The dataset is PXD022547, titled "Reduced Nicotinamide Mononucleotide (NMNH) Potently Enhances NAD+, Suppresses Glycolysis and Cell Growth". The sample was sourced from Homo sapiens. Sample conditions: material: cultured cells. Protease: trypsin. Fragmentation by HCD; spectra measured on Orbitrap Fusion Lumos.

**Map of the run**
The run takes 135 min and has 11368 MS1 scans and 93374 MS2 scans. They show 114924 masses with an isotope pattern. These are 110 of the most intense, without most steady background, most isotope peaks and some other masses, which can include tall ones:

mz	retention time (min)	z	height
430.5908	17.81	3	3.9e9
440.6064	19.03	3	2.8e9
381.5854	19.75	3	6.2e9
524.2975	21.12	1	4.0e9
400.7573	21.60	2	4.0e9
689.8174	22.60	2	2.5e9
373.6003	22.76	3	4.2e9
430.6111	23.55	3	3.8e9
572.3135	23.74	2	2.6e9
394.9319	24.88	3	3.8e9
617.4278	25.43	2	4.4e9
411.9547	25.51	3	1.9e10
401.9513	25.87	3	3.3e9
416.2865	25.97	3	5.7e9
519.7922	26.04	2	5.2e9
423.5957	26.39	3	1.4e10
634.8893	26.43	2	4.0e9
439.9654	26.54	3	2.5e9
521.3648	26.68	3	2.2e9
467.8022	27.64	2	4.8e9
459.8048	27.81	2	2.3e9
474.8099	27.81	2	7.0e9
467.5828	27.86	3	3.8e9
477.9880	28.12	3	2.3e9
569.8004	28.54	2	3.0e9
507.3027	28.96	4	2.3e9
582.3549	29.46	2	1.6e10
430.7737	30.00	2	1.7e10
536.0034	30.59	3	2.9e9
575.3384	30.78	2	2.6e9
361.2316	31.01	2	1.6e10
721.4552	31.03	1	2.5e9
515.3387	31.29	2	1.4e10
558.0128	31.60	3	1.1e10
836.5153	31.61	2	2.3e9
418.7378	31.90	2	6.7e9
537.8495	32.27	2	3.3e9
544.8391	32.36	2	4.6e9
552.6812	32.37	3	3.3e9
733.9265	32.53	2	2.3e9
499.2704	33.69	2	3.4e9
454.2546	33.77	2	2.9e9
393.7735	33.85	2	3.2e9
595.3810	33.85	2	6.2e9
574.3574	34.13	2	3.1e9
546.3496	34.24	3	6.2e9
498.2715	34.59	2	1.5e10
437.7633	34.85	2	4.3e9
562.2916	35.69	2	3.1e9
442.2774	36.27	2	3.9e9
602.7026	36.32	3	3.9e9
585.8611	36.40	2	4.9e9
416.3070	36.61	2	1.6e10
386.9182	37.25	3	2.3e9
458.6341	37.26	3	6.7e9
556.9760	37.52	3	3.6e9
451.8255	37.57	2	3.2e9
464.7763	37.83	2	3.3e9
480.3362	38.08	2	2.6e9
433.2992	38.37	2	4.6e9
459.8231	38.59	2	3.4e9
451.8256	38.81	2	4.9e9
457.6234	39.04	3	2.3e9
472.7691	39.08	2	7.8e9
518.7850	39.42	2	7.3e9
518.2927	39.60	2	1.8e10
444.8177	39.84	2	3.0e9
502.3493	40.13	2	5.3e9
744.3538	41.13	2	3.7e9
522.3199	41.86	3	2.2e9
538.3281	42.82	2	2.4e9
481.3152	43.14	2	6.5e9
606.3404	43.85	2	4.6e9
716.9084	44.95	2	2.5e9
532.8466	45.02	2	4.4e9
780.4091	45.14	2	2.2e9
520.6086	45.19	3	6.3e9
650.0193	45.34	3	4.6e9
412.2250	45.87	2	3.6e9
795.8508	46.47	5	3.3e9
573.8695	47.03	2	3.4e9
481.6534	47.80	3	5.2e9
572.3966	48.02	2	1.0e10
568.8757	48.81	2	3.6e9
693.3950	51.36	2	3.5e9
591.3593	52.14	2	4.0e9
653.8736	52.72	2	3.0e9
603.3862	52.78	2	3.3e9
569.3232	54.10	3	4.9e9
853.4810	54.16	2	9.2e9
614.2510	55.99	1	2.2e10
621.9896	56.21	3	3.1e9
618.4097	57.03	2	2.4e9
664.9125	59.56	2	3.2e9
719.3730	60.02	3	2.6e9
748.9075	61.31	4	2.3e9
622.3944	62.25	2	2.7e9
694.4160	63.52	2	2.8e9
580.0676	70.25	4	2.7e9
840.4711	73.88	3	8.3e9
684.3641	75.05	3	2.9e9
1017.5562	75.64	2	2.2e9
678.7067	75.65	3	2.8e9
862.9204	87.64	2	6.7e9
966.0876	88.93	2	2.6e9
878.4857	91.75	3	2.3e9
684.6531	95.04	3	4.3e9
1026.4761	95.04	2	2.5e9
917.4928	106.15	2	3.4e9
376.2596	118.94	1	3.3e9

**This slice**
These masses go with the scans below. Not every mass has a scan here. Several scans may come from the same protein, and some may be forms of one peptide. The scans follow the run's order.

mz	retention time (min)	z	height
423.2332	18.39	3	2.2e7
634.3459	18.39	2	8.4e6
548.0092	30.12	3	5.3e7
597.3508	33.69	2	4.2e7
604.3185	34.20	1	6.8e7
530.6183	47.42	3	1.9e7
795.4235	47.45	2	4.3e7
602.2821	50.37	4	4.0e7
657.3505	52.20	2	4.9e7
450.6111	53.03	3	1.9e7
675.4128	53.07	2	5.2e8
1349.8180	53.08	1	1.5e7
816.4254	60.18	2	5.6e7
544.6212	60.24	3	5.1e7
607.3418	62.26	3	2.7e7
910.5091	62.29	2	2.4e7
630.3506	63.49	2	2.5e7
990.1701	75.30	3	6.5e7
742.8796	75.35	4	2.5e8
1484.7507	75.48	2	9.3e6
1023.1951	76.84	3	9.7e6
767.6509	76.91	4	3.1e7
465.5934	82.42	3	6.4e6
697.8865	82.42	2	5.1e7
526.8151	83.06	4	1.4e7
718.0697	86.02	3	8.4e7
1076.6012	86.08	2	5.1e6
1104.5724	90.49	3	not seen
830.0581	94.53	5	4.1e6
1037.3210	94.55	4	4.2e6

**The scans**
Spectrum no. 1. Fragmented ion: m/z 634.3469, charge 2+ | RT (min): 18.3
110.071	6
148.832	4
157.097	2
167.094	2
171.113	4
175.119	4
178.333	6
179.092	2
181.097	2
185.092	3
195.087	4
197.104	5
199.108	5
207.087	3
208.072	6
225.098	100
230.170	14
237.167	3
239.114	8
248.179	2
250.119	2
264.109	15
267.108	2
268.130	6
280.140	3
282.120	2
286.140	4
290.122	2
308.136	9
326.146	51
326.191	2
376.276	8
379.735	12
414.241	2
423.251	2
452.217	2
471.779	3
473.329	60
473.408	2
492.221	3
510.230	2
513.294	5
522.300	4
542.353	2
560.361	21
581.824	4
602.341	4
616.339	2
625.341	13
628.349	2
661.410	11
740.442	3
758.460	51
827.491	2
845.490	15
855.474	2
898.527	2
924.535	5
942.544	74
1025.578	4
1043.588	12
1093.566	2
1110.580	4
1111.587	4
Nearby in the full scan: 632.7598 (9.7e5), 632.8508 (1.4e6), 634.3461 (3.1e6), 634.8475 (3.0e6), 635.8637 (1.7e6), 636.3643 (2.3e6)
Ions assigned: 376.276 [y1]; 473.329 [y2]; 560.361 [y3]; 661.410 [y4]; 758.460 [y5]; 379.735 [y5²⁺]; 845.490 [y6]; 423.251 [y6²⁺]; 942.544 [y7]; 471.779 [y7²⁺]; 1043.588 [y8]; 522.300 [y8²⁺]; 225.098 [b2]; 326.146 [b3]; 510.230 [b5]; 542.353 [y3-H2O]; 414.241 [y6-H2O²⁺]; 924.535 [y7-H2O]; 1025.578 [y8-H2O]; 513.294 [y8-H2O²⁺]; 581.824 [y9-H2O²⁺]; 207.087 [b2-H2O]; 308.136 [b3-H2O]; 492.221 [b5-H2O]; 197.104 [a2]; 625.341 [precursor-H2O²⁺]; 157.097 [int PS-CO]; 171.113 [int TP-CO]; 181.097 [int TP-H2O]; 185.092 [int PS]; 199.108 [int TP]; 239.114 [int HT]; 268.130 [int TPS-H2O]; 286.140 [int TPS]; 110.071 [imm H]; 230.170 [cleaved tag]
Interpretation: SHTPSPTSPK[+229.1629] 99%
Source protein: Adenylyl cyclase-associated protein 2 (CAP2, P40123)

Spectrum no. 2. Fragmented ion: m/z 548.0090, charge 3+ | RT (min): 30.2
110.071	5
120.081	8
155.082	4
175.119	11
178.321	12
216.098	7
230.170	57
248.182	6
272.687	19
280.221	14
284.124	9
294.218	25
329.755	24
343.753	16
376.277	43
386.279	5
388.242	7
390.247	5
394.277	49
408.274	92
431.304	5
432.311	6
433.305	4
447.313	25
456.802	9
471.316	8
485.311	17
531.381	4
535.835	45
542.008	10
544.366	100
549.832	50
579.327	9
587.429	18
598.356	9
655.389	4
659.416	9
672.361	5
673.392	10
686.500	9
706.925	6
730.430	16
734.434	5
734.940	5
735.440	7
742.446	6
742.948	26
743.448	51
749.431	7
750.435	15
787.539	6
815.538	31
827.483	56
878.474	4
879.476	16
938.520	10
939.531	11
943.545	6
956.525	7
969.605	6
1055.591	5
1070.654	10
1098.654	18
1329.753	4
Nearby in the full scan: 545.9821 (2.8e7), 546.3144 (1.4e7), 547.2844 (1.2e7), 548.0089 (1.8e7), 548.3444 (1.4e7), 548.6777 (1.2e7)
Ions assigned: 376.277 [y1]; 447.313 [y2]; 544.366 [y3]; 272.687 [y3²⁺]; 730.430 [y5]; 827.483 [y6]; 956.525 [y7]; 1055.591 [y8]; 587.429 [b1]; 294.218 [b1²⁺]; 686.500 [b2]; 343.753 [b2²⁺]; 815.538 [b3]; 408.274 [b3²⁺]; 456.802 [b4²⁺]; 485.311 [b5²⁺]; 1098.654 [b6]; 549.832 [b6²⁺]; 598.356 [b7²⁺]; 938.520 [y7-H2O]; 787.539 [a3]; 542.008 [precursor-H2O³⁺]; 155.082 [int PG]; 284.124 [int EPG]; 230.170 [cleaved tag]; 939.531 [y7-H2O+i]
Interpretation: [+229.1629]-K[+229.1629]VEPGEPAK[+229.1629] 99%
Source protein: UPF0690 protein C1orf52 (C1orf52, Q8N6N3)

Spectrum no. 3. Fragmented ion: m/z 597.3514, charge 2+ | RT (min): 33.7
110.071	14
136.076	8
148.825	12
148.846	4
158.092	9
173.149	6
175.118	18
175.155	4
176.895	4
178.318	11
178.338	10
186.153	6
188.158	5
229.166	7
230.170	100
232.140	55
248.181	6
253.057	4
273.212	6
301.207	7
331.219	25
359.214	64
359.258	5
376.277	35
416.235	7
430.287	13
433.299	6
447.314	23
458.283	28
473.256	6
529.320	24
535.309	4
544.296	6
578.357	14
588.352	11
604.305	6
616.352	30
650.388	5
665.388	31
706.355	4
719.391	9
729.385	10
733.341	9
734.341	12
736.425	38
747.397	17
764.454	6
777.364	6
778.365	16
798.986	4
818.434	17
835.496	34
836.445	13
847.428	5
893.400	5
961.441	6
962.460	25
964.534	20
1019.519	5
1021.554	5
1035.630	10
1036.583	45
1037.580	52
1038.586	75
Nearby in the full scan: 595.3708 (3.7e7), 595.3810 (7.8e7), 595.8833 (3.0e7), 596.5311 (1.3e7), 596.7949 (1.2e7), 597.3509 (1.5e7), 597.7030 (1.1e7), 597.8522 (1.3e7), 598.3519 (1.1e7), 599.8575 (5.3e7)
Ions assigned: 376.277 [y1]; 447.314 [y2]; 578.357 [y3]; 665.388 [y4]; 736.425 [y5]; 835.496 [y6]; 359.214 [b1]; 458.283 [b2]; 529.320 [b3]; 616.352 [b4]; 747.397 [b5]; 818.434 [b6]; 729.385 [b5-H2O]; 331.219 [a1]; 430.287 [a2]; 588.352 [precursor-H2O²⁺]; 230.170 [cleaved tag]
Interpretation: [+229.1629]-EVASMAK[+229.1629] 99%
Source protein: 2-oxoisovalerate dehydrogenase subunit beta, mitochondrial (BCKDHB, P21953)

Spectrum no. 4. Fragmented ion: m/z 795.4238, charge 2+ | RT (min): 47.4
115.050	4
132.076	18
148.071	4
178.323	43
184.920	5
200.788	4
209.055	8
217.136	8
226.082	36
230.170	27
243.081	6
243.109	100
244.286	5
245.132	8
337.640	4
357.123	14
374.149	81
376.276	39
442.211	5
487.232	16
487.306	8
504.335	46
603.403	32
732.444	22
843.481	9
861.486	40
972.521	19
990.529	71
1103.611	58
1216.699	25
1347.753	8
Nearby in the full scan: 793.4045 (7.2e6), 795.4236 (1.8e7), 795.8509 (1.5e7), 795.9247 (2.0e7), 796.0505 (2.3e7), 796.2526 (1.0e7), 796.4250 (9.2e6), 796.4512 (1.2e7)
Ions assigned: 376.276 [y1]; 504.335 [y2]; 603.403 [y3]; 732.444 [y4]; 861.486 [y5]; 990.529 [y6]; 1103.611 [y7]; 1216.699 [y8]; 243.109 [b2]; 374.149 [b3]; 487.232 [b4]; 487.306 [y2-NH3]; 843.481 [y5-H2O]; 972.521 [y6-H2O]; 226.082 [b2-NH3]; 357.123 [b3-NH3]; 217.136 [int ML-CO]; 245.132 [int ML]; 230.170 [cleaved tag]
Interpretation: NQMLIEEEVQK[+229.1629] 99%
Source protein: Ubiquitin carboxyl-terminal hydrolase isozyme L5 (UCHL5, Q9Y5K5)

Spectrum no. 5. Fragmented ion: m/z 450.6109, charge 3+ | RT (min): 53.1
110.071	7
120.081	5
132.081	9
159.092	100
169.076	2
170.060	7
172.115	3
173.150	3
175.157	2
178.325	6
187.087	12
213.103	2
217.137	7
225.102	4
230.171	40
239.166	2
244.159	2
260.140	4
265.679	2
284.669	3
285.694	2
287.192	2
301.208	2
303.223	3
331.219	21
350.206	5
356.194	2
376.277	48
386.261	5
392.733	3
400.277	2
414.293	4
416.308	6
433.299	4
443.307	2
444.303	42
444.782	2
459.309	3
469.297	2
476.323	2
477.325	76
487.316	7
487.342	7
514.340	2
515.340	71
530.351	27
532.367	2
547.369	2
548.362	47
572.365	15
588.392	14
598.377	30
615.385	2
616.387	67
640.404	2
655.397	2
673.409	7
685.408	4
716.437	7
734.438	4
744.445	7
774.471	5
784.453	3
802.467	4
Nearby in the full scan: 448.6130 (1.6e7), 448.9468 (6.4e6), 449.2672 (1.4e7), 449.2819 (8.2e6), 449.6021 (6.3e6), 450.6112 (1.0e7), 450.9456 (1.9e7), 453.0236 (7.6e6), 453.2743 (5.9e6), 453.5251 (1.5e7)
Ions assigned: 376.277 [y1]; 477.325 [y2]; 239.166 [y2²⁺]; 548.362 [y3]; 734.438 [y4]; 331.219 [b1]; 444.303 [b2]; 515.340 [b3]; 616.387 [b4]; 802.467 [b5]; 459.309 [y2-H2O]; 530.351 [y3-H2O]; 265.679 [y3-H2O²⁺]; 716.437 [y4-H2O]; 598.377 [b4-H2O]; 784.453 [b5-H2O]; 303.223 [a1]; 416.308 [a2]; 487.342 [a3]; 588.392 [a4]; 774.471 [a5]; 159.092 [imm W]; 230.171 [cleaved tag]
Interpretation: [+229.1629]-TLATWATK[+229.1629] 99%
Source protein: Importin subunit beta-1 (KPNB1, Q14974)

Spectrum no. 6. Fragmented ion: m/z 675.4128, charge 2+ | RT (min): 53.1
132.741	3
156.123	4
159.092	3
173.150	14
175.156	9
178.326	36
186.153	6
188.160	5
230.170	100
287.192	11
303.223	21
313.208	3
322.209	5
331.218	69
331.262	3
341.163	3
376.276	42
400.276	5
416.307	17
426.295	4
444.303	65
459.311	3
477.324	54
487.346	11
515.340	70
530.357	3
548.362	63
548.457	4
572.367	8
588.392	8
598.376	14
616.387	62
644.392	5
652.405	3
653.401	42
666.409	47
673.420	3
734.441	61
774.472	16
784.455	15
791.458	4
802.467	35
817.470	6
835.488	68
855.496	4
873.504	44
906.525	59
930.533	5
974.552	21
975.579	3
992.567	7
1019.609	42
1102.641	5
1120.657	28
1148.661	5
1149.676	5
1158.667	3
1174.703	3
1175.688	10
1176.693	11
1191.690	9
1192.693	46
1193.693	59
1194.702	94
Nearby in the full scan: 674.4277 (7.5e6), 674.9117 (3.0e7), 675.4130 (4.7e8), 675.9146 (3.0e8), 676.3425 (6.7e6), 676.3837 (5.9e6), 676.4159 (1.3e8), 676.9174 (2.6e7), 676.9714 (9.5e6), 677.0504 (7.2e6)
Same neutral mass as scan 5, at another charge and at about the same time. Shared peaks include that scan's b2, b3, b4, b5, y1, y2, y3 and y4.
Ions assigned: 376.276 [y1]; 477.324 [y2]; 548.362 [y3]; 734.441 [y4]; 835.488 [y5]; 906.525 [y6]; 1019.609 [y7]; 331.218 [b1]; 444.303 [b2]; 515.340 [b3]; 616.387 [b4]; 802.467 [b5]; 873.504 [b6]; 974.552 [b7]; 459.311 [y2-H2O]; 817.470 [y5-H2O]; 426.295 [b2-H2O]; 598.376 [b4-H2O]; 784.455 [b5-H2O]; 855.496 [b6-H2O]; 303.223 [a1]; 416.307 [a2]; 487.346 [a3]; 588.392 [a4]; 774.472 [a5]; 666.409 [precursor-H2O²⁺]; 159.092 [imm W]; 230.170 [cleaved tag]
Interpretation: [+229.1629]-TLATWATK[+229.1629] 99%
Source protein: Importin subunit beta-1 (KPNB1, Q14974)

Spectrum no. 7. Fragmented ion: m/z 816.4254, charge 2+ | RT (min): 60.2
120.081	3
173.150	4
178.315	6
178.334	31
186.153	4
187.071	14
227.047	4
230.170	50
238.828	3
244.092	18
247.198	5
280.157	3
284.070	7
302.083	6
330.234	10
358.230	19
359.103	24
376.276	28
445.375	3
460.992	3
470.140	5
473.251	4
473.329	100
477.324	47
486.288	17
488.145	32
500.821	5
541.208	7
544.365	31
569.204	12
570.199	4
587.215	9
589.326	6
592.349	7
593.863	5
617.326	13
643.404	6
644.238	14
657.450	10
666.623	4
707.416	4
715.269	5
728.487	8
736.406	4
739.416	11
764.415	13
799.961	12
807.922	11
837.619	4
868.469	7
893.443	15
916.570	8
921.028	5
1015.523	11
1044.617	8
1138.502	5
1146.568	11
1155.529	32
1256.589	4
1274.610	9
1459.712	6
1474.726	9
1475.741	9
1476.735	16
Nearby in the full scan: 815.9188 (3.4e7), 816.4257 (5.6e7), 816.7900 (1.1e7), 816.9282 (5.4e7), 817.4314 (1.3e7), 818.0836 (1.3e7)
Ions assigned: 376.276 [y1]; 477.324 [y2]; 592.349 [y3]; 739.416 [y4]; 868.469 [y5]; 1015.523 [y6]; 1146.568 [y7]; 1274.610 [y8]; 358.230 [b1]; 486.288 [b2]; 617.326 [b3]; 893.443 [b5]; 1155.529 [b7]; 1256.589 [b8]; 1138.502 [b7-NH3]; 330.234 [a1]; 589.326 [a3]; 807.922 [precursor-NH3²⁺]; 120.081 [imm F]; 230.170 [cleaved tag]
Interpretation: [+229.1629]-QQMFEFDTK[+229.1629] 99%
Source protein: Ubiquitin carboxyl-terminal hydrolase isozyme L5 (UCHL5, Q9Y5K5)

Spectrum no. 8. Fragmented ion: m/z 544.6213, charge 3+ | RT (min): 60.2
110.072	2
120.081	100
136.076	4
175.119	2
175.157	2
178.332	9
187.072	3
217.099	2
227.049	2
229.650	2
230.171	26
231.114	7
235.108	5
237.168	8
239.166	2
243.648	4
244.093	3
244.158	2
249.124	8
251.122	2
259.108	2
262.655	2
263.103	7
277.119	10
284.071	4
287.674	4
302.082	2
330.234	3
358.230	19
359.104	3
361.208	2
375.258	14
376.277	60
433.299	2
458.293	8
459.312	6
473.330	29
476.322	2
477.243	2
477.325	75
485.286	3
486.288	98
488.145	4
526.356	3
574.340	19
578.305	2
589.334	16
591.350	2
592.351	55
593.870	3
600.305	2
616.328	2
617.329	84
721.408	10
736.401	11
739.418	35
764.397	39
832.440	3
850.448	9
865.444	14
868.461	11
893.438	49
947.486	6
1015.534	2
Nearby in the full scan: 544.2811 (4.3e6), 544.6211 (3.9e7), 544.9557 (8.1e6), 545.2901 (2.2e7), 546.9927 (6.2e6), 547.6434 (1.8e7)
Same neutral mass as scan 7, at another charge and at about the same time. Recurring here: scan 7's b3, b5, y1, y2, y3, y4, y5 and y6.
Ions assigned: 376.277 [y1]; 477.325 [y2]; 239.166 [y2²⁺]; 592.351 [y3]; 739.418 [y4]; 868.461 [y5]; 1015.534 [y6]; 358.230 [b1]; 486.288 [b2]; 617.329 [b3]; 764.397 [b4]; 893.438 [b5]; 459.312 [y2-H2O]; 574.340 [y3-H2O]; 287.674 [y3-H2O²⁺]; 721.408 [y4-H2O]; 361.208 [y4-H2O²⁺]; 850.448 [y5-H2O]; 600.305 [b3-NH3]; 330.234 [a1]; 458.293 [a2]; 589.334 [a3]; 736.401 [a4]; 865.444 [a5]; 235.108 [int FD-CO]; 249.124 [int FE-CO]; 259.108 [int FE-H2O]; 263.103 [int FD]; 277.119 [int FE]; 120.081 [imm F]; 230.171 [cleaved tag]
Interpretation: [+229.1629]-QQMFEFDTK[+229.1629] 99%
Source protein: Ubiquitin carboxyl-terminal hydrolase isozyme L5 (UCHL5, Q9Y5K5)

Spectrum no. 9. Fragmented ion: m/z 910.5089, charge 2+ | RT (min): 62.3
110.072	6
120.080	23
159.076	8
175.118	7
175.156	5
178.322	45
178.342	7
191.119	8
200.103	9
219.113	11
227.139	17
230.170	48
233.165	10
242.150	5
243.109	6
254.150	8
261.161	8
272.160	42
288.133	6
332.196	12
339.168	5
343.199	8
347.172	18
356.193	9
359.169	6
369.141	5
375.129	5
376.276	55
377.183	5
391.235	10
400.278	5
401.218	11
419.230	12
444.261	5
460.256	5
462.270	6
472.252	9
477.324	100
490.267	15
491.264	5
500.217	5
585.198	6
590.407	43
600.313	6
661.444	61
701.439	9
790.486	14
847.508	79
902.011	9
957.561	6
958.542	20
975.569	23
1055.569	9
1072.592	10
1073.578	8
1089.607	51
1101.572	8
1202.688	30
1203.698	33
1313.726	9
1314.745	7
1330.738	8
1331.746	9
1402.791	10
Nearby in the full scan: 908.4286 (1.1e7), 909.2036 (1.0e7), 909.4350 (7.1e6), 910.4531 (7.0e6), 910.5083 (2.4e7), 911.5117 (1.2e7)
Ions assigned: 376.276 [y1]; 477.324 [y2]; 590.407 [y3]; 661.444 [y4]; 790.486 [y5]; 847.508 [y6]; 975.569 [y7]; 1089.607 [y8]; 1202.688 [y9]; 159.076 [b2]; 272.160 [b3]; 419.230 [b4]; 490.267 [b5]; 957.561 [y7-H2O]; 958.542 [y7-NH3]; 1072.592 [y8-NH3]; 1313.726 [y10-NH3]; 254.150 [b3-H2O]; 401.218 [b4-H2O]; 472.252 [b5-H2O]; 600.313 [b6-H2O]; 391.235 [a4]; 462.270 [a5]; 191.119 [int FA-CO]; 200.103 [int AQ]; 219.113 [int FA]; 233.165 [int LF-CO]; 242.150 [int QL]; 243.109 [int NQ]; 261.161 [int LF]; 332.196 [int ALF]; 347.172 [int FAQ]; 356.193 [int QLN]; 460.256 [int LFAQ]; 120.080 [imm F]; 230.170 [cleaved tag]; 1203.698 [y9+i]
Interpretation: SALFAQLNQGEAITK[+229.1629] 99%
Source protein: Adenylyl cyclase-associated protein 2 (CAP2, P40123)

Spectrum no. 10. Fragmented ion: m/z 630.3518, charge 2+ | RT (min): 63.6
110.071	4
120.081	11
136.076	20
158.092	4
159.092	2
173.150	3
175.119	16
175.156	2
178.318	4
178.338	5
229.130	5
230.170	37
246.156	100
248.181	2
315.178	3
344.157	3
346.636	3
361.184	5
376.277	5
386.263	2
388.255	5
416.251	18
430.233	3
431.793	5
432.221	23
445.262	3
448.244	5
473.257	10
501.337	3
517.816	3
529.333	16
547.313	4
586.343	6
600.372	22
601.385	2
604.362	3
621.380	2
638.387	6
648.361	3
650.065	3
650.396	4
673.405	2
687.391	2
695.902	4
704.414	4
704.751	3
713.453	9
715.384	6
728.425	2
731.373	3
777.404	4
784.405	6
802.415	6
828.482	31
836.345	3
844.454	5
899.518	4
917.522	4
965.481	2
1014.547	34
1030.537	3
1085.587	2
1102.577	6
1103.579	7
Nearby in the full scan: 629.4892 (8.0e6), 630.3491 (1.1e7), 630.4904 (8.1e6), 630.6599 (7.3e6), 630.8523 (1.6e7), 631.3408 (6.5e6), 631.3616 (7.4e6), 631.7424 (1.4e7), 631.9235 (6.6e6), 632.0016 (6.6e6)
Ions assigned: 175.119 [y1]; 246.156 [y2]; 361.184 [y3]; 432.221 [y4]; 731.373 [y7]; 844.454 [y8]; 416.251 [b1]; 529.333 [b2]; 600.372 [b3]; 713.453 [b4]; 828.482 [b5]; 899.518 [b6]; 1014.547 [b7]; 1085.587 [b8]; 158.092 [y1-NH3]; 229.130 [y2-NH3]; 344.157 [y3-NH3]; 388.255 [a1]; 501.337 [a2]; 159.092 [imm W]; 230.170 [cleaved tag]
Interpretation: [+229.1629]-WLAIDAN[+0.9840]AR 99%
Source protein: Importin subunit beta-1 (KPNB1, Q14974)

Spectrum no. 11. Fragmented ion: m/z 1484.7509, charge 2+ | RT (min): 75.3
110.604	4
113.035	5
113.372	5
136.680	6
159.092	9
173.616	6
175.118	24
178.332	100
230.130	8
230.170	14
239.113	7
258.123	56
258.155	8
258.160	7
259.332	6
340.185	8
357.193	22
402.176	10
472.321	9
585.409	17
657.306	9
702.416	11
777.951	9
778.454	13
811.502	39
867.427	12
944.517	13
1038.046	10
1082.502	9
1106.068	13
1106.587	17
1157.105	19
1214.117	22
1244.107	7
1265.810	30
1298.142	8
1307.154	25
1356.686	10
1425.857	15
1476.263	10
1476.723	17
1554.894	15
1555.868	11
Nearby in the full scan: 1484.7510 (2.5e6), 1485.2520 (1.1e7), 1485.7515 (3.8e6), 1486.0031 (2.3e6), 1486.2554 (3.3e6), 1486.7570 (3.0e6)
Ions assigned: 175.118 [y1]; 472.321 [y4]; 585.409 [y5]; 811.502 [y7]; 1265.810 [y9]; 1425.857 [y10]; 1554.894 [y11]; 777.951 [y11²⁺]; 944.517 [y14²⁺]; 1106.068 [y17²⁺]; 258.123 [b2]; 357.193 [b3]; 657.306 [b5]; 1298.142 [y20-NH3²⁺]; 230.130 [a2]; 1476.263 [precursor-NH3²⁺]; 239.113 [int TH]; 340.185 [int PEL]; 402.176 [int WNT]; 159.092 [imm W]; 230.170 [cleaved tag]; 778.454 [y11²⁺+i]
Interpretation: AWVWNTHADFADEC[+57.0215]PK[+229.1629]PELLAIR 99%
Source protein: Ran-specific GTPase-activating protein (RANBP1, P43487)

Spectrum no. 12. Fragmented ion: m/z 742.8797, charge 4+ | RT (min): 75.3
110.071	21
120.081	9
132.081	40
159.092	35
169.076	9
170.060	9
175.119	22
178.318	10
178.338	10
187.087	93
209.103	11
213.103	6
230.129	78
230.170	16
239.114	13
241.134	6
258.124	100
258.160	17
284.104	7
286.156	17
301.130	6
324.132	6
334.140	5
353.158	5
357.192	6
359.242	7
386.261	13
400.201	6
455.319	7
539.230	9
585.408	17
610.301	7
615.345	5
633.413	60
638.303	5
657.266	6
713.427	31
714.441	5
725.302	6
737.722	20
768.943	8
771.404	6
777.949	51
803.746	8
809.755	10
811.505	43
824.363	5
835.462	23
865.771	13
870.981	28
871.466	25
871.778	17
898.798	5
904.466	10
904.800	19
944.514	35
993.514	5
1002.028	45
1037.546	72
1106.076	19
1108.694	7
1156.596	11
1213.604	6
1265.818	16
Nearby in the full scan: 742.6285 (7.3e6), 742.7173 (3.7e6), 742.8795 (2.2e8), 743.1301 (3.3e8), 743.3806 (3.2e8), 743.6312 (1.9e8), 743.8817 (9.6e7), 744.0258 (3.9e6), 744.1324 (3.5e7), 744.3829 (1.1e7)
The same neutral mass as scan 11, in a different charge state and at about the same time. Shared peaks include scan 11's b3, y1, y5, y7, y9, y11²⁺, y14²⁺ and y17²⁺.
Ions assigned: 175.119 [y1]; 359.242 [y3]; 585.408 [y5]; 811.505 [y7]; 1265.818 [y9]; 633.413 [y9²⁺]; 713.427 [y10²⁺]; 777.949 [y11²⁺]; 835.462 [y12²⁺]; 870.981 [y13²⁺]; 944.514 [y14²⁺]; 1002.028 [y15²⁺]; 1037.546 [y16²⁺]; 1106.076 [y17²⁺]; 737.722 [y17³⁺]; 1156.596 [y18²⁺]; 771.404 [y18³⁺]; 904.466 [y21³⁺]; 258.124 [b2]; 357.192 [b3]; 768.943 [y11-H2O²⁺]; 993.514 [y15-NH3²⁺]; 230.129 [a2]; 209.103 [int HA]; 239.114 [int TH]; 258.160 [int WV-CO]; 286.156 [int WV]; 301.130 [int WN]; 324.132 [int HAD]; 334.140 [int ADF]; 353.158 [int NTH]; 400.201 [int VWN]; 455.319 [int PK[+229.1629]]; 615.345 [int C[+57.0215]PK[+229.1629]]; 110.071 [imm H]; 120.081 [imm F]; 159.092 [imm W]; 230.170 [cleaved tag]; 904.800 [y21³⁺+i]
Interpretation: AWVWNTHADFADEC[+57.0215]PK[+229.1629]PELLAIR 99%
Source protein: Ran-specific GTPase-activating protein (RANBP1, P43487)

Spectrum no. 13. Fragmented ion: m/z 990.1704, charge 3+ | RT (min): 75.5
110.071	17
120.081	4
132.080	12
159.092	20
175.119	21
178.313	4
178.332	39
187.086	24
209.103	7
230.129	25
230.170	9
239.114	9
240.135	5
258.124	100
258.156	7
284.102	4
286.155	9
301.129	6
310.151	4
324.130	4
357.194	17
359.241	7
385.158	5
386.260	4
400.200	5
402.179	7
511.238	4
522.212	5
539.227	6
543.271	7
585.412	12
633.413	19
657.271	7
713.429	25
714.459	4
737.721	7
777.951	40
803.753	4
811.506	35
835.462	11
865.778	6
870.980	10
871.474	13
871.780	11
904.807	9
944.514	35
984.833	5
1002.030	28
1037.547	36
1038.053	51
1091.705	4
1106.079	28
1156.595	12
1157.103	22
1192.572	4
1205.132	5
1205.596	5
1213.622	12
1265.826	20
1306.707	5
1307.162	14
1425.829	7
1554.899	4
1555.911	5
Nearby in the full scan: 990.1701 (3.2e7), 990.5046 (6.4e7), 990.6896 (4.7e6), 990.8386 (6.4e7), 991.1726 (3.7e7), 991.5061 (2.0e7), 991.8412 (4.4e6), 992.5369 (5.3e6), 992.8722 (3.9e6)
The same neutral mass as scan 12, in a different charge state and at about the same time. The peaks in common include that scan's y11²⁺, y12²⁺, y13²⁺, y14²⁺, y15²⁺, y16²⁺, y17²⁺ and y18²⁺.
Ions assigned: 175.119 [y1]; 359.241 [y3]; 585.412 [y5]; 714.459 [y6]; 811.506 [y7]; 1265.826 [y9]; 633.413 [y9²⁺]; 713.429 [y10²⁺]; 1554.899 [y11]; 777.951 [y11²⁺]; 835.462 [y12²⁺]; 870.980 [y13²⁺]; 944.514 [y14²⁺]; 1002.030 [y15²⁺]; 1037.547 [y16²⁺]; 1106.079 [y17²⁺]; 1156.595 [y18²⁺]; 1213.622 [y19²⁺]; 258.124 [b2]; 357.194 [b3]; 543.271 [b4]; 230.129 [a2]; 209.103 [int HA]; 239.114 [int TH]; 286.155 [int WV]; 301.129 [int WN]; 310.151 [int THA]; 324.130 [int HAD]; 400.200 [int VWN]; 402.179 [int WNT]; 110.071 [imm H]; 120.081 [imm F]; 159.092 [imm W]; 230.170 [cleaved tag]; 871.474 [y13²⁺+i]; 1038.053 [y16²⁺+i]; 1157.103 [y18²⁺+i]; 1555.911 [y11+i]
Interpretation: AWVWNTHADFADEC[+57.0215]PK[+229.1629]PELLAIR 99%
Source protein: Ran-specific GTPase-activating protein (RANBP1, P43487)

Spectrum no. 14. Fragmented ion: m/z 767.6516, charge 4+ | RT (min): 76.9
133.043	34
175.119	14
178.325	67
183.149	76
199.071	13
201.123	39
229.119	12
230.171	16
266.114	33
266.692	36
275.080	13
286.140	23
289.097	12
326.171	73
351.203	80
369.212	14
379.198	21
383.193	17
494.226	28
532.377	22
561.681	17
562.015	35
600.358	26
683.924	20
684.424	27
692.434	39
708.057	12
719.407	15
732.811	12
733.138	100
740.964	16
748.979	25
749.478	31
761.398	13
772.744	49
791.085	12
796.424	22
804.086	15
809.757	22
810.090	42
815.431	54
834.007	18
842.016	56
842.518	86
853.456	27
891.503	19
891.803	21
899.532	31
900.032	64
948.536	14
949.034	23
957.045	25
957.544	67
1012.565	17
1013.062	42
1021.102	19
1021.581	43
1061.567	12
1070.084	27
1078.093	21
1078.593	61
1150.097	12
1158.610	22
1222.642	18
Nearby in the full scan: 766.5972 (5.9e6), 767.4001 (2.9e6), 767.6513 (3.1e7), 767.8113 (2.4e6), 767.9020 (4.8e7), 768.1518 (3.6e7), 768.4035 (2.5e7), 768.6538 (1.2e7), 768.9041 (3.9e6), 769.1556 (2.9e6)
Ions assigned: 175.119 [y1]; 532.377 [y2]; 266.692 [y2²⁺]; 692.434 [y10²⁺]; 748.979 [y11²⁺]; 842.016 [y12²⁺]; 561.681 [y12³⁺]; 899.532 [y13²⁺]; 957.045 [y14²⁺]; 1078.093 [y16²⁺]; 683.924 [y10-NH3²⁺]; 948.536 [y14-NH3²⁺]; 1012.565 [y15-NH3²⁺]; 266.114 [b3-H2O]; 379.198 [b4-H2O]; 494.226 [b5-H2O]; 286.140 [int DLG]; 289.097 [int GAC[+57.0215]]; 326.171 [int PID]; 383.193 [int GPID]; 133.043 [imm C(cam)]; 230.171 [cleaved tag]; 684.424 [y10-NH3²⁺+i]; 749.478 [y11²⁺+i]; 842.518 [y12²⁺+i]; 900.032 [y13²⁺+i]; 949.034 [y14-NH3²⁺+i]
Interpretation: EGPIDLGAC[+57.0215]NQDDWISAVRPVIEK[+229.1629]R 90%
Source protein: Ubiquitin carboxyl-terminal hydrolase isozyme L5 (UCHL5, Q9Y5K5)

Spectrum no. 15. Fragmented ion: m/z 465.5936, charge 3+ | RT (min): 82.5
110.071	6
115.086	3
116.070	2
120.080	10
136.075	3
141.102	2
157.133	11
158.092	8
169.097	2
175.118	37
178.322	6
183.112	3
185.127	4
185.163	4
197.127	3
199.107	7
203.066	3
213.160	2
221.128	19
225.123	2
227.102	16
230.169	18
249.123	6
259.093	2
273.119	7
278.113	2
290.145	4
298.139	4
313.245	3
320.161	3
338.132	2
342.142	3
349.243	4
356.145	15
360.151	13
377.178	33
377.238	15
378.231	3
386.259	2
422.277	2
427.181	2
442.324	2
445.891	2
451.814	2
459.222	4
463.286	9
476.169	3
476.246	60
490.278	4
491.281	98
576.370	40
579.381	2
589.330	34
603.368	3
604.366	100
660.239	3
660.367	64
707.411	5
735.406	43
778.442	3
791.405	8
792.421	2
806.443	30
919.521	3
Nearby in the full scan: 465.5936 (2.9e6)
Ions assigned: 175.118 [y1]; 290.145 [y2]; 377.178 [y3]; 476.246 [y4]; 589.330 [y5]; 660.367 [y6]; 791.405 [y7]; 377.238 [b1]; 491.281 [b2]; 604.366 [b3]; 735.406 [b4]; 806.443 [b5]; 919.521 [b6]; 158.092 [y1-NH3]; 273.119 [y2-NH3]; 360.151 [y3-NH3]; 459.222 [y4-NH3]; 349.243 [a1]; 463.286 [a2]; 576.370 [a3]; 707.411 [a4]; 157.133 [int AI-CO]; 185.127 [int AI]; 185.163 [int IV-CO]; 203.066 [int SD]; 213.160 [int IV]; 120.080 [imm F]; 230.169 [cleaved tag]
Interpretation: [+229.1629]-FNLMAIVSDR 99%
Source protein: Ubiquitin carboxyl-terminal hydrolase isozyme L5 (UCHL5, Q9Y5K5)

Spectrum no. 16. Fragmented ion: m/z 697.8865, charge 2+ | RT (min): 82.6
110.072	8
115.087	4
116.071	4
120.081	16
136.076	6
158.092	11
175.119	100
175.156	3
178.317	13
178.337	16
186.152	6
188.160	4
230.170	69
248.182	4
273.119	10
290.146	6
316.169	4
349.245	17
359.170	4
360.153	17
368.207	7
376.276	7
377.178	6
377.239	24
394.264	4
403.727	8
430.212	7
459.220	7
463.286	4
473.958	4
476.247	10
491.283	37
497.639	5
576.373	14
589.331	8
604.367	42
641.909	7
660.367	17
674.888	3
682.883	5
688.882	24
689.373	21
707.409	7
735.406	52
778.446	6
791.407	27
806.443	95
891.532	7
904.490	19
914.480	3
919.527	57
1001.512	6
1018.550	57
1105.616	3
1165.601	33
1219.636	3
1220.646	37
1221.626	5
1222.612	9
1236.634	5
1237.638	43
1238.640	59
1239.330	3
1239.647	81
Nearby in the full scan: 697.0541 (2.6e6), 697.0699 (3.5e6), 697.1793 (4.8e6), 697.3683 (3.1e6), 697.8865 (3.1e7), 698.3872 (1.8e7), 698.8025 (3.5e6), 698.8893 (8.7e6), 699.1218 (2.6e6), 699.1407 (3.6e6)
Same neutral mass as scan 15, in a different charge state and at about the same time. Recurring here: scan 15's b6, y1, y2, y3, y4, y5, y6 and y7.
Ions assigned: 175.119 [y1]; 290.146 [y2]; 377.178 [y3]; 476.247 [y4]; 589.331 [y5]; 660.367 [y6]; 791.407 [y7]; 904.490 [y8]; 377.239 [b1]; 491.283 [b2]; 604.367 [b3]; 735.406 [b4]; 806.443 [b5]; 919.527 [b6]; 1220.646 [b9]; 158.092 [y1-NH3]; 273.119 [y2-NH3]; 359.170 [y3-H2O]; 360.153 [y3-NH3]; 459.220 [y4-NH3]; 1001.512 [y9-NH3]; 349.245 [a1]; 463.286 [a2]; 576.373 [a3]; 707.409 [a4]; 778.446 [a5]; 891.532 [a6]; 688.882 [precursor-H2O²⁺]; 689.373 [precursor-NH3²⁺]; 316.169 [int LMA]; 430.212 [int NLMA]; 120.081 [imm F]; 230.170 [cleaved tag]
Interpretation: [+229.1629]-FNLMAIVSDR 99%
Source protein: Ubiquitin carboxyl-terminal hydrolase isozyme L5 (UCHL5, Q9Y5K5)

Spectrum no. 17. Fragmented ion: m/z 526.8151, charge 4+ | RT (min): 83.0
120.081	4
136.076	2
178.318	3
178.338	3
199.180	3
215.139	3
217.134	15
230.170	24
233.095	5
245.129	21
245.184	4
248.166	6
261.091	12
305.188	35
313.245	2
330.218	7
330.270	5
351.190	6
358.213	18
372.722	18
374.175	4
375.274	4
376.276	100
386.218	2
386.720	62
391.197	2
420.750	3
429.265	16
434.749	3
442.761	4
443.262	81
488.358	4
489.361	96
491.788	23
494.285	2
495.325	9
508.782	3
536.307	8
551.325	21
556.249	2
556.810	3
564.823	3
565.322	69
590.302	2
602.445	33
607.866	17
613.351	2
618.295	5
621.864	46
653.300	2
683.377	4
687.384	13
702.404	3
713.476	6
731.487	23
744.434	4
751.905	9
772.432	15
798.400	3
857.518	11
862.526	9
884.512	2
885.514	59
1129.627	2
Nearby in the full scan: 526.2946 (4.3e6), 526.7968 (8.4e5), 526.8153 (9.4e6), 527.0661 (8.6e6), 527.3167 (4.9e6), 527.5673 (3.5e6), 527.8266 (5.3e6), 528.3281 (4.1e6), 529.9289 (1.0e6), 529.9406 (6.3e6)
Ions assigned: 376.276 [y1]; 489.361 [y2]; 245.184 [y2²⁺]; 602.445 [y3]; 731.487 [y4]; 862.526 [y5]; 495.325 [b2]; 248.166 [b2²⁺]; 305.188 [b3²⁺]; 772.432 [b4]; 386.720 [b4²⁺]; 885.514 [b5]; 443.262 [b5²⁺]; 491.788 [b6²⁺]; 1129.627 [b7]; 565.322 [b7²⁺]; 621.864 [b8²⁺]; 687.384 [b9²⁺]; 751.905 [b10²⁺]; 713.476 [y4-H2O]; 434.749 [b5-NH3²⁺]; 556.810 [b7-NH3²⁺]; 613.351 [b8-NH3²⁺]; 330.270 [a1]; 744.434 [a4]; 857.518 [a5]; 217.134 [int PF-CO]; 233.095 [int ME-CO]; 245.129 [int PF]; 261.091 [int ME]; 358.213 [int LPF]; 374.175 [int IME]; 391.197 [int NYL]; 618.295 [int PFIME]; 120.081 [imm F]; 136.076 [imm Y]; 230.170 [cleaved tag]
Interpretation: [+229.1629]-KHNYLPFIMELLK[+229.1629] 65%; else K[+229.1629]HNYLPFIMELLK[+229.1629] 35%
The fragments leave the site open.
Source protein: Ubiquitin carboxyl-terminal hydrolase isozyme L5 (UCHL5, Q9Y5K5)

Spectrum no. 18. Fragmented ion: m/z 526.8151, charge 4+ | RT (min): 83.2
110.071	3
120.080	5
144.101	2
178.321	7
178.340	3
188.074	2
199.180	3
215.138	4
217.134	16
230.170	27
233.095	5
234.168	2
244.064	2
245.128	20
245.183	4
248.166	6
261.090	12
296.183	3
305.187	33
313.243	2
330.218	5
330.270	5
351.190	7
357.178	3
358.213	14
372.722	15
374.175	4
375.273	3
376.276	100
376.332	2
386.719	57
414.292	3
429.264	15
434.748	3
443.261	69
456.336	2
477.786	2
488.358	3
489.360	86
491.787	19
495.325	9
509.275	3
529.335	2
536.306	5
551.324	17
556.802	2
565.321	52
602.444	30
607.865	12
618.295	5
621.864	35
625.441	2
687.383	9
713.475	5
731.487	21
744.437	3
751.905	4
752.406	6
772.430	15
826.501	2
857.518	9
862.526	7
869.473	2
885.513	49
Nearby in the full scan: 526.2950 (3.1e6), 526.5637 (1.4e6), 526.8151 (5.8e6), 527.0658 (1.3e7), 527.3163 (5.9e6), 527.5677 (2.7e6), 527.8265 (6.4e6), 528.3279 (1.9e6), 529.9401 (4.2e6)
Ions assigned: 376.276 [y1]; 489.360 [y2]; 245.183 [y2²⁺]; 602.444 [y3]; 731.487 [y4]; 862.526 [y5]; 495.325 [b2]; 248.166 [b2²⁺]; 305.187 [b3²⁺]; 772.430 [b4]; 386.719 [b4²⁺]; 885.513 [b5]; 443.261 [b5²⁺]; 491.787 [b6²⁺]; 565.321 [b7²⁺]; 621.864 [b8²⁺]; 687.383 [b9²⁺]; 751.905 [b10²⁺]; 713.475 [y4-H2O]; 296.183 [b3-H2O²⁺]; 434.748 [b5-NH3²⁺]; 556.802 [b7-NH3²⁺]; 330.270 [a1]; 744.437 [a4]; 857.518 [a5]; 217.134 [int PF-CO]; 233.095 [int ME-CO]; 245.128 [int PF]; 261.090 [int ME]; 358.213 [int LPF]; 374.175 [int IME]; 618.295 [int PFIME]; 110.071 [imm H]; 120.080 [imm F]; 230.170 [cleaved tag]; 752.406 [b10²⁺+i]
Interpretation: [+229.1629]-KHNYLPFIMELLK[+229.1629] 70%; else K[+229.1629]HNYLPFIMELLK[+229.1629] 30%
The fragments leave the site open.
Source protein: Ubiquitin carboxyl-terminal hydrolase isozyme L5 (UCHL5, Q9Y5K5)

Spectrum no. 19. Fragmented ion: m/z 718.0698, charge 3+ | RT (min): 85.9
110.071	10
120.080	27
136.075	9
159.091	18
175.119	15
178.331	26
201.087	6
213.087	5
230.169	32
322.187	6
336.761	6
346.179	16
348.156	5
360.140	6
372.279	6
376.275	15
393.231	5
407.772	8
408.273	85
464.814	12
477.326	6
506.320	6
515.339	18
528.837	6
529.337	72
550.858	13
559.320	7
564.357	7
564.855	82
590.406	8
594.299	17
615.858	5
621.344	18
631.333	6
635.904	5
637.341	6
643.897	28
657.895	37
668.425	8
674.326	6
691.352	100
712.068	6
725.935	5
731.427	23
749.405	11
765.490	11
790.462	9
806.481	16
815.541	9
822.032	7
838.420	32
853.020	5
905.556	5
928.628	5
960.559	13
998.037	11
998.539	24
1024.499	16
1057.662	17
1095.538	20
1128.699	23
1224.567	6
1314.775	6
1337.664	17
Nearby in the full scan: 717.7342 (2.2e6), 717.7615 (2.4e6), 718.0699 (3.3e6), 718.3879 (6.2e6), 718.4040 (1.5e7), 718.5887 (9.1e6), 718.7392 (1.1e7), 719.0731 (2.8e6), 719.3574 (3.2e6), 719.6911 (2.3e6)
Ions assigned: 175.119 [y1]; 322.187 [y2]; 594.299 [y6]; 691.352 [y7]; 346.179 [y7²⁺]; 838.420 [y8]; 1024.499 [y9]; 1095.538 [y10]; 1337.664 [y12]; 815.541 [b3]; 408.273 [b3²⁺]; 928.628 [b4]; 464.814 [b4²⁺]; 1057.662 [b5]; 529.337 [b5²⁺]; 1128.699 [b6]; 564.855 [b6²⁺]; 1314.775 [b7]; 657.895 [b7²⁺]; 731.427 [b8²⁺]; 674.326 [y7-NH3]; 712.068 [precursor-H2O³⁺]; 201.087 [int EA]; 120.080 [imm F]; 159.091 [imm W]; 230.169 [cleaved tag]
Interpretation: [+229.1629]-K[+229.1629]LDLEAWFPGSGAFR 99%
Source protein: Serine--tRNA ligase, cytoplasmic (SARS1, P49591)
Likely also present: [+229.1629]-YLDQM[+15.9949]EDLYEDFHIVK[+229.1629]LPLLPHEVR (5+), giving 506.320 [b2]; 621.344 [b3]; 637.341 [y5]; 749.405 [b4]; 960.559 [y8]

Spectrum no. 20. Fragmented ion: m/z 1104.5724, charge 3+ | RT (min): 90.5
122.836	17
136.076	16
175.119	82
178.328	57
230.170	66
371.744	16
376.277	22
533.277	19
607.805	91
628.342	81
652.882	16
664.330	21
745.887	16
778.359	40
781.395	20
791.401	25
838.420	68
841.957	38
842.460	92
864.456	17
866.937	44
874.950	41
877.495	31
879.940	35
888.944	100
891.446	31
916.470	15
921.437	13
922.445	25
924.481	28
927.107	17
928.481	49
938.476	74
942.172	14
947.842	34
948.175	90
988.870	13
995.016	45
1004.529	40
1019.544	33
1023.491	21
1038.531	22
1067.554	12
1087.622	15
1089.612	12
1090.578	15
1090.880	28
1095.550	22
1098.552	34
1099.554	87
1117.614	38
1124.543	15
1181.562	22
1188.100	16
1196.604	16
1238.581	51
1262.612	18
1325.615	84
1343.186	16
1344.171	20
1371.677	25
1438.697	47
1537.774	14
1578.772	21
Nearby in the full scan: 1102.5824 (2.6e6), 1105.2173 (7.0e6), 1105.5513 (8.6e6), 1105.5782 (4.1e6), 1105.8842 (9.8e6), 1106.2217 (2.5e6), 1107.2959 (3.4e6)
Ions assigned: 376.277 [y1]; 877.495 [y5]; 1087.622 [y7]; 841.957 [y11²⁺]; 533.277 [b3]; 778.359 [b5]; 891.446 [b6]; 1004.529 [b7]; 1117.614 [b8]; 1089.612 [a8]; 1098.552 [precursor-H2O³⁺]; 136.076 [imm Y]; 230.170 [cleaved tag]
Interpretation: [+229.1629]-SSEMNILIPQDGDYREFPIPEQFK[+229.1629] 90%
Source protein: Adenylyl cyclase-associated protein 2 (CAP2, P40123)

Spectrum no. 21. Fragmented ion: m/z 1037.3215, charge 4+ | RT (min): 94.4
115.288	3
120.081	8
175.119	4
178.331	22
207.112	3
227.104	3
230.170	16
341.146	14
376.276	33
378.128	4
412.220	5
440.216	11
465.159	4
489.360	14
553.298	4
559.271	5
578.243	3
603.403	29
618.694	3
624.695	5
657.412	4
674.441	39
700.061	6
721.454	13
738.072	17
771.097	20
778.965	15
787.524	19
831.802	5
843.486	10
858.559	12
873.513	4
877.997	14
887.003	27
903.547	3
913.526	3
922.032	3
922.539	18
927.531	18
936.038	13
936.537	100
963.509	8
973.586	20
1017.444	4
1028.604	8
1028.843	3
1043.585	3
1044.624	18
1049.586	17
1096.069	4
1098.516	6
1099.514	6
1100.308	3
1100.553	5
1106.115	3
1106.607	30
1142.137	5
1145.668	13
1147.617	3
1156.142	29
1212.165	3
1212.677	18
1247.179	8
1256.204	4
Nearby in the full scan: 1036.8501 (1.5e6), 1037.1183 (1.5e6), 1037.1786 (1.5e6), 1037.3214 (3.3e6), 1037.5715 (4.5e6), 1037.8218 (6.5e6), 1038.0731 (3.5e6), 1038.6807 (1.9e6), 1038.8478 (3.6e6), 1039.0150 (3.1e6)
Ions assigned: 376.276 [y1]; 489.360 [y2]; 603.403 [y3]; 674.441 [y4]; 787.524 [y5]; 858.559 [y6]; 973.586 [y7]; 1044.624 [y8]; 1145.668 [y9]; 721.454 [b7²⁺]; 778.965 [b8²⁺]; 843.486 [b9²⁺]; 887.003 [b10²⁺]; 936.537 [b11²⁺]; 624.695 [b11³⁺]; 1049.586 [b13²⁺]; 700.061 [b13³⁺]; 1106.607 [b14²⁺]; 738.072 [b14³⁺]; 1156.142 [b15²⁺]; 771.097 [b15³⁺]; 1212.677 [b16²⁺]; 1256.204 [b17²⁺]; 963.509 [b20³⁺]; 657.412 [y4-NH3]; 877.997 [b10-H2O²⁺]; 927.531 [b11-H2O²⁺]; 1147.617 [b15-NH3²⁺]; 227.104 [int EP]; 341.146 [int PEN]; 378.128 [int FDD]; 440.216 [int VPEN]; 465.159 [int SFDD]; 553.298 [int PENVL]; 120.081 [imm F]; 230.170 [cleaved tag]
Interpretation: [+229.1629]-K[+229.1629]K[+229.1629]EPVGDDESVPENVLSFDDLTADALANLK[+229.1629] 99%
Source protein: Serine--tRNA ligase, cytoplasmic (SARS1, P49591)

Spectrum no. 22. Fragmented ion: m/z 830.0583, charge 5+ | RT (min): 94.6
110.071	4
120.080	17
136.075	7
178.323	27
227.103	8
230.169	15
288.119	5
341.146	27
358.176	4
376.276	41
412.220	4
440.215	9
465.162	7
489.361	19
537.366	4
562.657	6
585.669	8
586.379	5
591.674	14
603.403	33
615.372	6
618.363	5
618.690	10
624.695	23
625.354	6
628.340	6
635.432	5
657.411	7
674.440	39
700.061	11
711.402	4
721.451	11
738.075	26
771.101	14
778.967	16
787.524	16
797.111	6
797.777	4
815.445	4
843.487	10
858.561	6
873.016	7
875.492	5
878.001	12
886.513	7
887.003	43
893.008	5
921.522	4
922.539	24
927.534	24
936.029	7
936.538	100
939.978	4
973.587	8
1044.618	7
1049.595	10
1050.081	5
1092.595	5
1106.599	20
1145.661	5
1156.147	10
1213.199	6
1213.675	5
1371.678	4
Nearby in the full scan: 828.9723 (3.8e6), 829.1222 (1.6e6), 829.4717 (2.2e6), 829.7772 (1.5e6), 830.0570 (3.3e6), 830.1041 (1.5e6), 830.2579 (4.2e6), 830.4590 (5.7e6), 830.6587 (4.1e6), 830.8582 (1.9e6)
The same neutral mass as scan 21, in a different charge state and at about the same time. Recurring here: scan 21's y2, y3, y4, y5, y6, y7, y8 and y9.
Ions assigned: 376.276 [y1]; 489.361 [y2]; 603.403 [y3]; 674.440 [y4]; 787.524 [y5]; 858.561 [y6]; 973.587 [y7]; 1044.618 [y8]; 1145.661 [y9]; 537.366 [b3²⁺]; 635.432 [b5²⁺]; 721.451 [b7²⁺]; 778.967 [b8²⁺]; 843.487 [b9²⁺]; 562.657 [b9³⁺]; 887.003 [b10²⁺]; 591.674 [b10³⁺]; 936.538 [b11²⁺]; 624.695 [b11³⁺]; 1049.595 [b13²⁺]; 700.061 [b13³⁺]; 1106.599 [b14²⁺]; 738.075 [b14³⁺]; 1156.147 [b15²⁺]; 771.101 [b15³⁺]; 586.379 [y3-NH3]; 657.411 [y4-NH3]; 878.001 [b10-H2O²⁺]; 927.534 [b11-H2O²⁺]; 227.103 [int EP]; 288.119 [int TAD]; 341.146 [int PEN]; 440.215 [int VPEN]; 465.162 [int SFDD]; 120.080 [imm F]; 230.169 [cleaved tag]
Interpretation: [+229.1629]-K[+229.1629]K[+229.1629]EPVGDDESVPENVLSFDDLTADALANLK[+229.1629] 99%
Source protein: Serine--tRNA ligase, cytoplasmic (SARS1, P49591)

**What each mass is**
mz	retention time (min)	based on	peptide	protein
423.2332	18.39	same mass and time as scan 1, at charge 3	SHTPSPTSPK[+229.1629]	CAP2
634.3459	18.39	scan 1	SHTPSPTSPK[+229.1629]	CAP2
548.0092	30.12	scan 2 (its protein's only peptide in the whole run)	[+229.1629]-K[+229.1629]VEPGEPAK[+229.1629]	C1orf52 (rests on one peptide)
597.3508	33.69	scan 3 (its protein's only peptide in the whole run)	[+229.1629]-EVASMAK[+229.1629]	BCKDHB (rests on one peptide)
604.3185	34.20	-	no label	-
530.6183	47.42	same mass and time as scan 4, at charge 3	NQMLIEEEVQK[+229.1629]	UCHL5
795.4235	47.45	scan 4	NQMLIEEEVQK[+229.1629]	UCHL5
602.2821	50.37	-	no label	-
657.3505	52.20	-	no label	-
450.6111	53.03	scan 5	[+229.1629]-TLATWATK[+229.1629]	KPNB1
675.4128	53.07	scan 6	[+229.1629]-TLATWATK[+229.1629]	KPNB1
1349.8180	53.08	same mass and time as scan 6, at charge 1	[+229.1629]-TLATWATK[+229.1629]	KPNB1
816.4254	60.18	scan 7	[+229.1629]-QQMFEFDTK[+229.1629]	UCHL5
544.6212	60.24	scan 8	[+229.1629]-QQMFEFDTK[+229.1629]	UCHL5
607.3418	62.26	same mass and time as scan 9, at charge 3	SALFAQLNQGEAITK[+229.1629]	CAP2
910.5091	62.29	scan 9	SALFAQLNQGEAITK[+229.1629]	CAP2
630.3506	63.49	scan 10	[+229.1629]-WLAIDAN[+0.9840]AR	KPNB1
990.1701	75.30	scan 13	AWVWNTHADFADEC[+57.0215]PK[+229.1629]PELLAIR	RANBP1
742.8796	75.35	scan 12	AWVWNTHADFADEC[+57.0215]PK[+229.1629]PELLAIR	RANBP1
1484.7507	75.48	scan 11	AWVWNTHADFADEC[+57.0215]PK[+229.1629]PELLAIR	RANBP1
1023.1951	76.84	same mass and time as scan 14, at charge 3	EGPIDLGAC[+57.0215]NQDDWISAVRPVIEK[+229.1629]R	UCHL5
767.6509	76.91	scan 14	EGPIDLGAC[+57.0215]NQDDWISAVRPVIEK[+229.1629]R	UCHL5
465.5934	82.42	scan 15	[+229.1629]-FNLMAIVSDR	UCHL5
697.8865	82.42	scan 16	[+229.1629]-FNLMAIVSDR	UCHL5
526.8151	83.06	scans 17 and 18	[+229.1629]-KHNYLPFIMELLK[+229.1629] (site uncertain)	UCHL5
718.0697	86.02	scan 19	[+229.1629]-K[+229.1629]LDLEAWFPGSGAFR	SARS1
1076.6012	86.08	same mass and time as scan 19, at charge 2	[+229.1629]-K[+229.1629]LDLEAWFPGSGAFR	SARS1
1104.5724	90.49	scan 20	[+229.1629]-SSEMNILIPQDGDYREFPIPEQFK[+229.1629]	CAP2
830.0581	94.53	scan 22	[+229.1629]-K[+229.1629]K[+229.1629]EPVGDDESVPENVLSFDDLTADALANLK[+229.1629]	SARS1
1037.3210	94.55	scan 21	[+229.1629]-K[+229.1629]K[+229.1629]EPVGDDESVPENVLSFDDLTADALANLK[+229.1629]	SARS1

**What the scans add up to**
- Scans 1, 9 and 20: 3 peptides of Adenylyl cyclase-associated protein 2 (CAP2, P40123). These scans cover residues 261-275, 305-314 and 437-460 of its 477 residues.
- Scans 4, 7, 8, 14, 15, 16, 17 and 18: 5 peptides of Ubiquitin carboxyl-terminal hydrolase isozyme L5 (UCHL5, Q9Y5K5). These scans cover residues 146-154, 183-207, 218-227, 267-277 and 289-301 of its 329 residues.
- Scans 5, 6 and 10: 2 peptides of Importin subunit beta-1 (KPNB1, Q14974). These scans cover residues 80-88 and 860-867 of its 876 residues.
- Scans 19, 21 and 22: 2 peptides of Serine--tRNA ligase, cytoplasmic (SARS1, P49591). These scans cover residues 70-99 and 376-390 of its 514 residues.